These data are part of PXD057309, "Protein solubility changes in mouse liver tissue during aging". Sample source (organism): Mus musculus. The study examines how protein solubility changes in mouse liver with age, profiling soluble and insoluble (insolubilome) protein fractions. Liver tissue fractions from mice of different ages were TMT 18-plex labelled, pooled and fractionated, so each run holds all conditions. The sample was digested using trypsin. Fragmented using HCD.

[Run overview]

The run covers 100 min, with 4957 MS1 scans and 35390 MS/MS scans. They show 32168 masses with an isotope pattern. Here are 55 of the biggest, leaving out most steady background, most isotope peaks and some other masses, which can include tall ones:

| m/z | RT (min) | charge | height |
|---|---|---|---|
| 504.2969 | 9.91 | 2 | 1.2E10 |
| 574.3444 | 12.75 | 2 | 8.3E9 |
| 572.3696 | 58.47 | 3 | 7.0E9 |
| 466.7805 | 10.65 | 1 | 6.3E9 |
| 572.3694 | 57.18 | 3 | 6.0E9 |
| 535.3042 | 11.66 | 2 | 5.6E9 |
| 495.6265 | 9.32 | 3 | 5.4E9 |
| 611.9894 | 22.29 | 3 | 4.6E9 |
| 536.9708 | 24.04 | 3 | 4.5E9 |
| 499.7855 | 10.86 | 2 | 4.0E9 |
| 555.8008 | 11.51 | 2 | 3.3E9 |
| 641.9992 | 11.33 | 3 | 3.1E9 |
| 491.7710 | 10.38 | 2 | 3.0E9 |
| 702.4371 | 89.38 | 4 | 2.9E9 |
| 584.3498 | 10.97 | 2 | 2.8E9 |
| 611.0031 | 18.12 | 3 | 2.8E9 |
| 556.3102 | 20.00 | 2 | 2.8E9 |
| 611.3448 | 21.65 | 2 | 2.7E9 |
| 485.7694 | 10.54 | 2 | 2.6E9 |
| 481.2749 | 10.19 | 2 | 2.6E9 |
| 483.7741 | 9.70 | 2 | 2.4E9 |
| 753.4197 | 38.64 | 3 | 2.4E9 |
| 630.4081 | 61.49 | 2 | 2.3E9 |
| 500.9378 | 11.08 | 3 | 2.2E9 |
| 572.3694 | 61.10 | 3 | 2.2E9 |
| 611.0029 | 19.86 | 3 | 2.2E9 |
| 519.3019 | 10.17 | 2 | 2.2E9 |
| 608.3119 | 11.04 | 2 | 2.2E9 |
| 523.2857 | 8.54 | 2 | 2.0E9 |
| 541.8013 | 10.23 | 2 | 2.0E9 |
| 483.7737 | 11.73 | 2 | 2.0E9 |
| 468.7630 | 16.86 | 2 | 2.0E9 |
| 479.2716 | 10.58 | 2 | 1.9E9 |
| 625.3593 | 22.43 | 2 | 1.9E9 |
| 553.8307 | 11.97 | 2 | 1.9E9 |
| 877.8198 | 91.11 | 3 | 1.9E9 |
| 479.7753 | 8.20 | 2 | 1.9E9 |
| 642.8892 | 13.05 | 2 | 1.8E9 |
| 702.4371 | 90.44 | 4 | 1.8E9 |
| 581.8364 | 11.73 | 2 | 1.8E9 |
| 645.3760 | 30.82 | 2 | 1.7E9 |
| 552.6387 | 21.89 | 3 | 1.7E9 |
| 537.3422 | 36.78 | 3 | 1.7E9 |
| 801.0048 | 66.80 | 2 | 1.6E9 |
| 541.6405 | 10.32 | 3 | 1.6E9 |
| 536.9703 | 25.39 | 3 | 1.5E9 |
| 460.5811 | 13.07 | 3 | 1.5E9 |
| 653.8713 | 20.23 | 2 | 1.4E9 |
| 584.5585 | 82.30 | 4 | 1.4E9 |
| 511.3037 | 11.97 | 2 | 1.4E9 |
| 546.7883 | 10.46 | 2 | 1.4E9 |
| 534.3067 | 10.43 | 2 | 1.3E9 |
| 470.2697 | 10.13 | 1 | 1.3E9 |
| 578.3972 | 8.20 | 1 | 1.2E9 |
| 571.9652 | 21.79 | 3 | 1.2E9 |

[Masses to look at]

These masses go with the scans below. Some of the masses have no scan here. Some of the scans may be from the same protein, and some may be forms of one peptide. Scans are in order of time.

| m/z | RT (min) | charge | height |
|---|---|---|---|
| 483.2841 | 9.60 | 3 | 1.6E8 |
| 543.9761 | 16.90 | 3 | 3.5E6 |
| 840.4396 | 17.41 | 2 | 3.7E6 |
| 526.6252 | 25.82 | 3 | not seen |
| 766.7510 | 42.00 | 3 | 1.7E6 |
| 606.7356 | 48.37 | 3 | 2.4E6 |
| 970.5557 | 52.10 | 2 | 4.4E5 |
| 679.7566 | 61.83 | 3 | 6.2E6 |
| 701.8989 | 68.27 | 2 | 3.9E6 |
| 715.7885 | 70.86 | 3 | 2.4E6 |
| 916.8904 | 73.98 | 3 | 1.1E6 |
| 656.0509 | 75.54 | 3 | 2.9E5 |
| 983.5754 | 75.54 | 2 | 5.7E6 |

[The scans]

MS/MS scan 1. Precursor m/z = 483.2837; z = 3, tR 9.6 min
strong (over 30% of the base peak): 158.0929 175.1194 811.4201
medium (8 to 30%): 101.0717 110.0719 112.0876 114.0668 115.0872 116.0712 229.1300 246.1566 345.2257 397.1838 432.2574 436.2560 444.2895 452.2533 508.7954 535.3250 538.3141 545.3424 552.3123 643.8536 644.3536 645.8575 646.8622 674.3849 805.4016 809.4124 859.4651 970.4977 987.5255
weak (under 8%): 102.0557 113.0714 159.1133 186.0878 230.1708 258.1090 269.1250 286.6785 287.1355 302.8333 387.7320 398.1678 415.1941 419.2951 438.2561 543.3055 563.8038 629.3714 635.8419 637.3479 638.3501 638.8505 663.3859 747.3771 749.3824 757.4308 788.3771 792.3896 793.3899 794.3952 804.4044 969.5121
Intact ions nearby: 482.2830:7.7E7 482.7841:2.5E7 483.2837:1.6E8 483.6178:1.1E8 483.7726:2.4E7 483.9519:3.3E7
Matched peaks: 101.0717 [Imm-Q], 102.0557 [Imm-E], 112.0876 [Imm-R-NH3], 158.0929 [y1-NH3], 175.1194 [y1], 186.0878 [internal-QG], 229.1300 [y2-NH3], 246.1566 [y2], 258.1090 [internal-QE], 286.6785 [b2-NH3 2+], 345.2257 [y3], 387.7320 [b4 2+], 432.2574 [y4], 452.2533 [b5 2+], 508.7954 [b6 2+], 543.3055 [b7-H2O 2+], 545.3424 [y5], 552.3123 [b7 2+], 629.3714 [b3-NH3], 674.3849 [y6], 757.4308 [b4-NH3], 859.4651 [y8], 969.5121 [y9-H2O], 970.4977 [y9-NH3], 987.5255 [y9]
Potential peptides:
1. [TMTpro]-RQGQELSVAR: confident
Protein: UBX domain-containing protein 1 (Ubxn1, Q922Y1)

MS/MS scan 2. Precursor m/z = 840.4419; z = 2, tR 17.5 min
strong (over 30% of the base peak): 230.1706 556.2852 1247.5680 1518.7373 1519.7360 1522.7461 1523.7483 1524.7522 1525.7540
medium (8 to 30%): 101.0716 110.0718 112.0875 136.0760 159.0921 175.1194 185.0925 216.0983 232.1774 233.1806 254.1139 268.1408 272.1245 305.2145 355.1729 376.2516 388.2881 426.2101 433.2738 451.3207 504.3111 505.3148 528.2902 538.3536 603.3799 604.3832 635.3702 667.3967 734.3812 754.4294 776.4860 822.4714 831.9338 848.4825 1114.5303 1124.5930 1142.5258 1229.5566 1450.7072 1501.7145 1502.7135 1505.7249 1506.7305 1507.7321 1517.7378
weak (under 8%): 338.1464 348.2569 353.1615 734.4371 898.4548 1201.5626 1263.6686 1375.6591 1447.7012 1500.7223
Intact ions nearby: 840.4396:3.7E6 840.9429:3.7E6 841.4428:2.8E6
Matched peaks: 101.0716 [Imm-Q], 112.0875 [Imm-R-NH3], 159.0921 [Imm-W], 185.0925 [b2], 254.1139 [b3-H2O], 272.1245 [b3], 305.2145 [cleaved tag], 451.3207 [y1], 528.2902 [a5], 538.3536 [y2], 556.2852 [b5], 667.3967 [y3], 754.4294 [y4], 831.9338 [precursor-NH3 2+], 1114.5303 [a10], 1124.5930 [y7], 1142.5258 [b10], 1201.5626 [a11], 1229.5566 [b11], 1263.6686 [y8-NH3]
Potential peptides:
1. [Acetyl]-AASQRPSWSESK[TMTpro]: confident
Protein: Complex I assembly factor TMEM126B, mitochondrial (Tmem126b, Q9D1R1)

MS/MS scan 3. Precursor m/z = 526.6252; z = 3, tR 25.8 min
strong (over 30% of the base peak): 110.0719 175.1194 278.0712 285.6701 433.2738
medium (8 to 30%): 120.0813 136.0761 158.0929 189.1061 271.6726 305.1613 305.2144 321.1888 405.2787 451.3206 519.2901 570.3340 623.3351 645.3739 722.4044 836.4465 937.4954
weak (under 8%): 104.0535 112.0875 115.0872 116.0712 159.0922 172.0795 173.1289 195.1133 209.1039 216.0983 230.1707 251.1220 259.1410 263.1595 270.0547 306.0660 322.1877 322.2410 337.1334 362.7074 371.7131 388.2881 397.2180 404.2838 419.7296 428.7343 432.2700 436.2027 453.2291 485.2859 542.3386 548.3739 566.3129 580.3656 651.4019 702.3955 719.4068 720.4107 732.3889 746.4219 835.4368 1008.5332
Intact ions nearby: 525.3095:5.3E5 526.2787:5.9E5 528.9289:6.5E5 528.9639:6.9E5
Matched peaks: 104.0535 [Imm-M], 110.0719 [Imm-H], 112.0875 [Imm-R-NH3], 120.0813 [Imm-F], 158.0929 [y1-NH3], 175.1194 [y1], 209.1039 [internal-HA], 216.0983 [internal-TN], 285.6701 [b2 2+], 305.1613 [y2-NH3], 305.2144 [cleaved tag], 321.1888 [b3 2+], 322.1877 [y2], 362.7074 [b4-H2O 2+], 371.7131 [b4 2+], 405.2787 [a1], 419.7296 [b5-H2O 2+], 428.7343 [b5 2+], 433.2738 [b1], 436.2027 [y3-NH3], 453.2291 [y3], 542.3386 [a2], 566.3129 [y4], 570.3340 [b2], 623.3351 [y5], 722.4044 [y6], 836.4465 [y7], 937.4954 [y8], 1008.5332 [y9]
Potential peptides:
1. [TMTpro]-QHATNVGIMFR: confident
Protein: Fumarylacetoacetase (Fah, P35505)

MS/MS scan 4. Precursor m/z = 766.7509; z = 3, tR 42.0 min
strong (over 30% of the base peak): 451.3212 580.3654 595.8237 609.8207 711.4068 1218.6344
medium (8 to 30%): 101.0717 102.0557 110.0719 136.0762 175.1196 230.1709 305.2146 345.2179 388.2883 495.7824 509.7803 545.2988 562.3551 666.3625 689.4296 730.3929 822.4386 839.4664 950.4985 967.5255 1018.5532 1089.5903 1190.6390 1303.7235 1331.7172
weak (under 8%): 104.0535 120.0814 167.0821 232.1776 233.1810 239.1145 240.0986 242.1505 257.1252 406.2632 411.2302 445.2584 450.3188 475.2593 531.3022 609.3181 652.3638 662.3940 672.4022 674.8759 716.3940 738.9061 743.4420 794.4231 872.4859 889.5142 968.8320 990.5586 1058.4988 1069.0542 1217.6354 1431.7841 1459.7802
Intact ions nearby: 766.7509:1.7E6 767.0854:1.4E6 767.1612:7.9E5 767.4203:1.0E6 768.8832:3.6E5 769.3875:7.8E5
Matched peaks: 101.0717 [Imm-Q], 102.0557 [Imm-E], 104.0535 [Imm-M], 242.1505 [internal-IQ], 257.1252 [internal-QQ], 305.2146 [cleaved tag], 345.2179 [b3 2+], 411.2302 [y4-H2O 2+], 445.2584 [b5 2+], 451.3212 [y1], 475.2593 [y5-H2O 2+], 509.7803 [b6 2+], 545.2988 [b7 2+], 562.3551 [y2-H2O], 580.3654 [y2], 609.8207 [b8 2+], 666.3625 [b9 2+], 672.4022 [b3-NH3], 689.4296 [b3], 711.4068 [y3], 730.3929 [b10 2+], 743.4420 [b4-NH3], 794.4231 [b11 2+], 822.4386 [y4-NH3], 839.4664 [y4], 872.4859 [b5-NH3], 889.5142 [b5], 950.4985 [y5-NH3], 967.5255 [y5], 990.5586 [a6], 1018.5532 [b6], 1089.5903 [b7], 1190.6390 [a8], 1218.6344 [b8], 1303.7235 [a9], 1331.7172 [b9], 1431.7841 [a10], 1459.7802 [b10]
Potential peptides:
1. [TMTpro]-RLDAEEAEIQQMEK[TMTpro]: confident
Protein: Centrosome-associated protein 350 (Cep350, E9Q309)

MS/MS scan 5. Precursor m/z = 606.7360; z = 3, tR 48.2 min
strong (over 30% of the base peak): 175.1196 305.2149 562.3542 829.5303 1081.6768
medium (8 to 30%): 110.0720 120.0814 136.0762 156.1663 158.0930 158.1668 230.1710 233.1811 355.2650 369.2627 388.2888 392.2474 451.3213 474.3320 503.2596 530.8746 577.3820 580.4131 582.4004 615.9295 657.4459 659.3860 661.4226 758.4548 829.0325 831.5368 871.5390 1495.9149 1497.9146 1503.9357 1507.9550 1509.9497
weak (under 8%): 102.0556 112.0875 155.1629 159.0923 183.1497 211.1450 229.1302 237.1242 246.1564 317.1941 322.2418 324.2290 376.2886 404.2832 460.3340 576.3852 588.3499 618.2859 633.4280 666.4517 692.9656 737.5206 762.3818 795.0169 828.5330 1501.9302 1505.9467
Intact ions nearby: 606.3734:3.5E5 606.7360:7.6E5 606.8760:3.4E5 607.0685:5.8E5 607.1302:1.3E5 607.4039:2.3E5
Matched peaks: 112.0875 [Imm-R-NH3], 158.0930 [y1-NH3], 175.1196 [y1], 229.1302 [y2-NH3], 246.1564 [y2], 305.2149 [cleaved tag], 317.1941 [y3], 324.2290 [internal-PIL], 369.2627 [b1 2+], 474.3320 [b3 2+], 530.8746 [b4 2+], 580.4131 [b5 2+], 588.3499 [y6], 615.9295 [b6 2+], 657.4459 [b7-H2O 2+], 659.3860 [y7], 666.4517 [b7 2+], 692.9656 [b8-H2O 2+], 737.5206 [b1], 758.4548 [y8], 871.5390 [y9], 1081.6768 [y11]
Potential peptides:
1. [TMTpro]-K[TMTpro]PILVATAVAAR: confident
Protein: ATP-dependent RNA helicase DDX3Y (Ddx3y, Q62095)

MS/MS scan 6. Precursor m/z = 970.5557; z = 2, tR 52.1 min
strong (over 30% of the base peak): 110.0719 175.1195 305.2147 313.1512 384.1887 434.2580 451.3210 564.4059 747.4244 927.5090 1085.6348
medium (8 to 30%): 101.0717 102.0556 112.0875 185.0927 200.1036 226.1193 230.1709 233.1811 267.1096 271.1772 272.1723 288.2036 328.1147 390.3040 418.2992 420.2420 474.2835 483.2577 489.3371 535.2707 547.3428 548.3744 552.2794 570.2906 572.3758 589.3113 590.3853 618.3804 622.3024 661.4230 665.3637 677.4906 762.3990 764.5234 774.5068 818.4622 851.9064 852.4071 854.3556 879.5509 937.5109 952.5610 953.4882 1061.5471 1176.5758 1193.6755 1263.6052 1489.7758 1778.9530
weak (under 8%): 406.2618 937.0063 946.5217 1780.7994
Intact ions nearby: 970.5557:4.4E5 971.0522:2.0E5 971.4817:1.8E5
Matched peaks: 101.0717 [Imm-Q], 102.0556 [Imm-E], 305.2147 [cleaved tag], 406.2618 [a1], 434.2580 [b1], 451.3210 [y1], 547.3428 [b2], 564.4059 [y2], 590.3853 [a3], 618.3804 [b3], 677.4906 [y3], 747.4244 [b4], 764.5234 [y4], 818.4622 [b5], 879.5509 [y5], 946.5217 [b6], 1061.5471 [b7], 1176.5758 [b8], 1193.6755 [y8], 1263.6052 [b9], 1489.7758 [b11]
Potential peptides:
1. [TMTpro]-ELAEAQDDSILK[TMTpro]: probable
Protein: ATP synthase F(0) complex subunit e, mitochondrial (Atp5me, Q06185)

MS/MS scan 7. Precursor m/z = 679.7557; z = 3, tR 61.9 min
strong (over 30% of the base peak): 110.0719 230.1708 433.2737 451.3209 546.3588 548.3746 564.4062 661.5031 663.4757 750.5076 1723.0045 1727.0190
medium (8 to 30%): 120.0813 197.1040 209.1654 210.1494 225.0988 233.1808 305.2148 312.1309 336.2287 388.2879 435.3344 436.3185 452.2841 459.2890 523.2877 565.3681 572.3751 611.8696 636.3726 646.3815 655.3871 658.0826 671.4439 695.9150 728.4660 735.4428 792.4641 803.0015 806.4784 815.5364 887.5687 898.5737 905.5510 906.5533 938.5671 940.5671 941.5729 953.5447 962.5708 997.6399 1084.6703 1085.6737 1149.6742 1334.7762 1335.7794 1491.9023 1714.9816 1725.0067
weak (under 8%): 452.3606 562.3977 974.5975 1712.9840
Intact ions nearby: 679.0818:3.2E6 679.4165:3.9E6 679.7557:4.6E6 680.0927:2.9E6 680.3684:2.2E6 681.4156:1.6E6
Matched peaks: 120.0813 [Imm-F], 305.2148 [cleaved tag], 433.2737 [b1], 451.3209 [y1], 546.3588 [b2], 548.3746 [y2], 611.8696 [b7 2+], 695.9150 [b9 2+], 803.0015 [y11 2+], 806.4784 [b4], 815.5364 [y5], 953.5447 [b5], 1491.9023 [y10]
Potential peptides:
1. [TMTpro]-QLPYFIRPAVPK[TMTpro]: confident
Protein: DNA-directed RNA polymerase III subunit RPC7-like (Polr3gl, Q8R0C0)
Looks chimeric with: [TMTpro]-M[Oxidation]ALVGLGVSHSVLK[TMTpro] (3+, m/z 679.08): 523.2877 [b2], 564.4062 [y2], 636.3726 [b3], 663.4757 [y3], 735.4428 [b4], 750.5076 [y4], 792.4641 [b5], 887.5687 [y5], 905.5510 [b6], 962.5708 [b7], 974.5975 [y6]

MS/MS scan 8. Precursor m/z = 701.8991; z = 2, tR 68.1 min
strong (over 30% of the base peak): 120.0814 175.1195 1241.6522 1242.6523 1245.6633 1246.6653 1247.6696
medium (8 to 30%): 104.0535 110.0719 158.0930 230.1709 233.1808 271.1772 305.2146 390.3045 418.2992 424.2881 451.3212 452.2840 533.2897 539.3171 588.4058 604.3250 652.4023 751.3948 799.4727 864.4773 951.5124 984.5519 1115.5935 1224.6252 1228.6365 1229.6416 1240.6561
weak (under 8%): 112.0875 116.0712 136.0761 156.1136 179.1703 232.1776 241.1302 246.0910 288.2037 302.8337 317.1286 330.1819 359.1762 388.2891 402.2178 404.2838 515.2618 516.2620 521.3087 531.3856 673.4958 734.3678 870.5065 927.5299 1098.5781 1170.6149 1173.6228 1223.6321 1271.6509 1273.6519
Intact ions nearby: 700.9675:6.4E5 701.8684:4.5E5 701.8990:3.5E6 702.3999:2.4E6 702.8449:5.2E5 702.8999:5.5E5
Matched peaks: 104.0535 [Imm-M], 112.0875 [Imm-R-NH3], 120.0814 [Imm-F], 158.0930 [y1-NH3], 175.1195 [y1], 246.0910 [internal-GGM], 271.1772 [y2-NH3], 288.2037 [y2], 305.2146 [cleaved tag], 317.1286 [internal-AGGM], 359.1762 [internal-GGML], 402.2178 [y3-NH3], 424.2881 [a1], 452.2840 [b1], 516.2620 [y5-NH3], 521.3087 [b2-H2O], 533.2897 [y5], 539.3171 [b2], 604.3250 [y6], 652.4023 [b3], 734.3678 [y7-NH3], 751.3948 [y7], 799.4727 [b4], 864.4773 [y8], 870.5065 [b5], 927.5299 [b6], 951.5124 [y9], 984.5519 [b7], 1115.5935 [b8]
Potential peptides:
1. [TMTpro]-FSLFAGGMLR: confident
Protein: Transmembrane emp24 domain-containing protein 9 (Tmed9, Q99KF1)

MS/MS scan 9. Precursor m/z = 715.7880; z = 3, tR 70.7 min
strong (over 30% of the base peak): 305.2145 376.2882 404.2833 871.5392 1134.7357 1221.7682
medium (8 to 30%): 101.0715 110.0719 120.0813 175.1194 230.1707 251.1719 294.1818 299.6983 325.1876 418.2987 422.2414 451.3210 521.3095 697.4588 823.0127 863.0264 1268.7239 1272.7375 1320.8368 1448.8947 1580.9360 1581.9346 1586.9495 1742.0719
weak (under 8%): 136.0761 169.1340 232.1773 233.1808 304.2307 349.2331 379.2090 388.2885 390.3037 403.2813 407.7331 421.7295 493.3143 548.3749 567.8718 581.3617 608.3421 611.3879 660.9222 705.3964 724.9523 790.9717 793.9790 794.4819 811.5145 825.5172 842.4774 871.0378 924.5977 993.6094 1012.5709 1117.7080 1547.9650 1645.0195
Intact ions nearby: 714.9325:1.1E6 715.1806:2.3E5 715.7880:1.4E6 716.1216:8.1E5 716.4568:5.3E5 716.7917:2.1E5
Matched peaks: 101.0715 [Imm-Q], 120.0813 [Imm-F], 175.1194 [y1], 294.1818 [internal-PPV], 305.2145 [cleaved tag], 325.1876 [internal-PVQ], 376.2882 [a1], 379.2090 [y3], 404.2833 [b1], 422.2414 [internal-PPVQ], 521.3095 [internal-PPVQV], 567.8718 [y7 2+], 581.3617 [y13 3+], 608.3421 [internal-PPVQVS], 611.3879 [y8 2+], 660.9222 [y9 2+], 697.4588 [b4], 724.9523 [y10 2+], 794.4819 [y4-NH3], 811.5145 [y4], 823.0127 [y12 2+], 825.5172 [b5], 863.0264 [y13-NH3 2+], 871.5392 [y13 2+], 993.6094 [b7-H2O], 1117.7080 [y7-NH3], 1134.7357 [y7], 1221.7682 [b9], 1320.8368 [y9], 1448.8947 [y10], 1547.9650 [y11], 1645.0195 [y12], 1742.0719 [y13]
Potential peptides:
1. [TMTpro]-VPPVQVSPLIK[TMTpro]FGR: confident
Protein: ATP synthase F(0) complex subunit e, mitochondrial (Atp5me, Q06185)

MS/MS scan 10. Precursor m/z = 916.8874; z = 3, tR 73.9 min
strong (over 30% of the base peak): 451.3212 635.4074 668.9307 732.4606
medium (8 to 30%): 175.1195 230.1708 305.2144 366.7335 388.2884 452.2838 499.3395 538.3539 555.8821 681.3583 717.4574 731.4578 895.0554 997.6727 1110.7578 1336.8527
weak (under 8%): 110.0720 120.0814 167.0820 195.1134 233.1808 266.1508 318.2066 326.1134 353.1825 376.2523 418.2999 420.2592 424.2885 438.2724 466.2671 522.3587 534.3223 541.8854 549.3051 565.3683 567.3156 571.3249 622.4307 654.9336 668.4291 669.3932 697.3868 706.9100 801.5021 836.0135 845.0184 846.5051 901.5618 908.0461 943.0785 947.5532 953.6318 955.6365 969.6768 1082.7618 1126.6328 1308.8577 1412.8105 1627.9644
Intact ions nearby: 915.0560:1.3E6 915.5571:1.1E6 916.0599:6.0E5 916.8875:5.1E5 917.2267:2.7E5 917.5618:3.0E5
Matched peaks: 120.0814 [Imm-F], 195.1134 [internal-PP], 266.1508 [internal-PPA], 305.2144 [cleaved tag], 318.2066 [y3 2+], 353.1825 [internal-PPAS], 366.7335 [y4 2+], 424.2885 [a1], 451.3212 [y1], 452.2838 [b1], 466.2671 [internal-PPASL], 499.3395 [b3 2+], 538.3539 [y2], 555.8821 [b4 2+], 565.3683 [b2], 567.3156 [internal-PPASLT], 635.4074 [y3], 668.9307 [b6 2+], 706.9100 [y11 2+], 717.4574 [b7 2+], 732.4606 [y4], 801.5021 [b9 2+], 836.0135 [b10-H2O 2+], 845.0184 [b10 2+], 846.5051 [y5], 901.5618 [b11 2+], 943.0785 [b12-H2O 2+], 947.5532 [y6], 969.6768 [a3], 997.6727 [b3], 1082.7618 [a4], 1110.7578 [b4], 1308.8577 [a6], 1336.8527 [b6], 1412.8105 [y11]
Potential peptides:
1. [TMTpro]-FLK[TMTpro]LPEPPASLTNPPSK[TMTpro]: probable
Protein: Ribonuclease H2 subunit B (Rnaseh2b, Q80ZV0)

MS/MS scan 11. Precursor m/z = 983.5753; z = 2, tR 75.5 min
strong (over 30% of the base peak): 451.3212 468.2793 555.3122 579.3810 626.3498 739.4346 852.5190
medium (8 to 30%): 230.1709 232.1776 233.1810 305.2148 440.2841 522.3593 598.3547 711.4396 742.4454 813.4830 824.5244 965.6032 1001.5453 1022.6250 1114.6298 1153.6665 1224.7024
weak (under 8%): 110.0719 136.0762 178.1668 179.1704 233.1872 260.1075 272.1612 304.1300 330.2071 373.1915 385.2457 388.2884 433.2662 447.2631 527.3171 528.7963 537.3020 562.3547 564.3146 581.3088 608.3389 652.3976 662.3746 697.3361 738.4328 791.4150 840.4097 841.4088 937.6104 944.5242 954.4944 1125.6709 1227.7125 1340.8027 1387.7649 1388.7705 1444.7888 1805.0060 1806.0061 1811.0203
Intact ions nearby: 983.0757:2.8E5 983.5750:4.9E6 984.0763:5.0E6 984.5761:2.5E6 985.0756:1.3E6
Matched peaks: 136.0762 [Imm-Y], 260.1075 [internal-GMA], 272.1612 [internal-SAL], 305.2148 [cleaved tag], 373.1915 [internal-IGMA], 385.2457 [internal-SALI], 440.2841 [a1], 451.3212 [y1], 468.2793 [b1], 522.3593 [y2], 527.3171 [a2], 537.3020 [b2-H2O], 555.3122 [b2], 562.3547 [y3-NH3], 579.3810 [y3], 598.3547 [a3], 608.3389 [b3-H2O], 626.3498 [b3], 711.4396 [a4], 739.4346 [b4], 742.4454 [y4], 813.4830 [y5], 824.5244 [a5], 852.5190 [b5], 937.6104 [a6], 944.5242 [y6], 965.6032 [b6], 1001.5453 [y7], 1022.6250 [b7], 1114.6298 [y8], 1125.6709 [a8], 1153.6665 [b8], 1224.7024 [b9], 1227.7125 [y9], 1340.8027 [y10], 1387.7649 [b10], 1388.7705 [b10 isotope], 1444.7888 [b11]
Potential peptides:
1. [TMTpro]-YSALIIGMAYGAK[TMTpro]: confident
Protein: ATP synthase F(0) complex subunit e, mitochondrial (Atp5me, Q06185)

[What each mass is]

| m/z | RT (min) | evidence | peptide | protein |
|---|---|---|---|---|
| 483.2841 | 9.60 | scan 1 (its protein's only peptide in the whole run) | [TMTpro]-RQGQELSVAR | Ubxn1 (rests on one peptide) |
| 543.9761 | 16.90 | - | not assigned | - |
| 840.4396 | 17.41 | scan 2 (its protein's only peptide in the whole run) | [Acetyl]-AASQRPSWSESK[TMTpro] | Tmem126b (rests on one peptide) |
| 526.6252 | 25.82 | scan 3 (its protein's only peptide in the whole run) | [TMTpro]-QHATNVGIMFR | Fah (rests on one peptide) |
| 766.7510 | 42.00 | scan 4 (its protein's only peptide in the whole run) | [TMTpro]-RLDAEEAEIQQMEK[TMTpro] | Cep350 (rests on one peptide) |
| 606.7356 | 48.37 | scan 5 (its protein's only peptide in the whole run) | [TMTpro]-K[TMTpro]PILVATAVAAR | Ddx3y (rests on one peptide) |
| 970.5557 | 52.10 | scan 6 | [TMTpro]-ELAEAQDDSILK[TMTpro] | Atp5me |
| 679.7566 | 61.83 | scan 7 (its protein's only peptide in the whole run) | [TMTpro]-QLPYFIRPAVPK[TMTpro] | Polr3gl (rests on one peptide) |
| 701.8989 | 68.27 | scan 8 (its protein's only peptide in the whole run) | [TMTpro]-FSLFAGGMLR | Tmed9 (rests on one peptide) |
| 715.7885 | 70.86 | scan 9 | [TMTpro]-VPPVQVSPLIK[TMTpro]FGR | Atp5me |
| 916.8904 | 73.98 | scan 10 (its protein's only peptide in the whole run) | [TMTpro]-FLK[TMTpro]LPEPPASLTNPPSK[TMTpro] | Rnaseh2b (rests on one peptide) |
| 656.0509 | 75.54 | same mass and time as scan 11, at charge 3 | [TMTpro]-YSALIIGMAYGAK[TMTpro] | Atp5me |
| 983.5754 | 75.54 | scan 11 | [TMTpro]-YSALIIGMAYGAK[TMTpro] | Atp5me |

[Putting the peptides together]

- Scans 6, 9 and 11: 3 peptides of ATP synthase F(0) complex subunit e, mitochondrial (Atp5me, Q06185). These scans cover residues 2-28 and 60-71 of its 71 residues.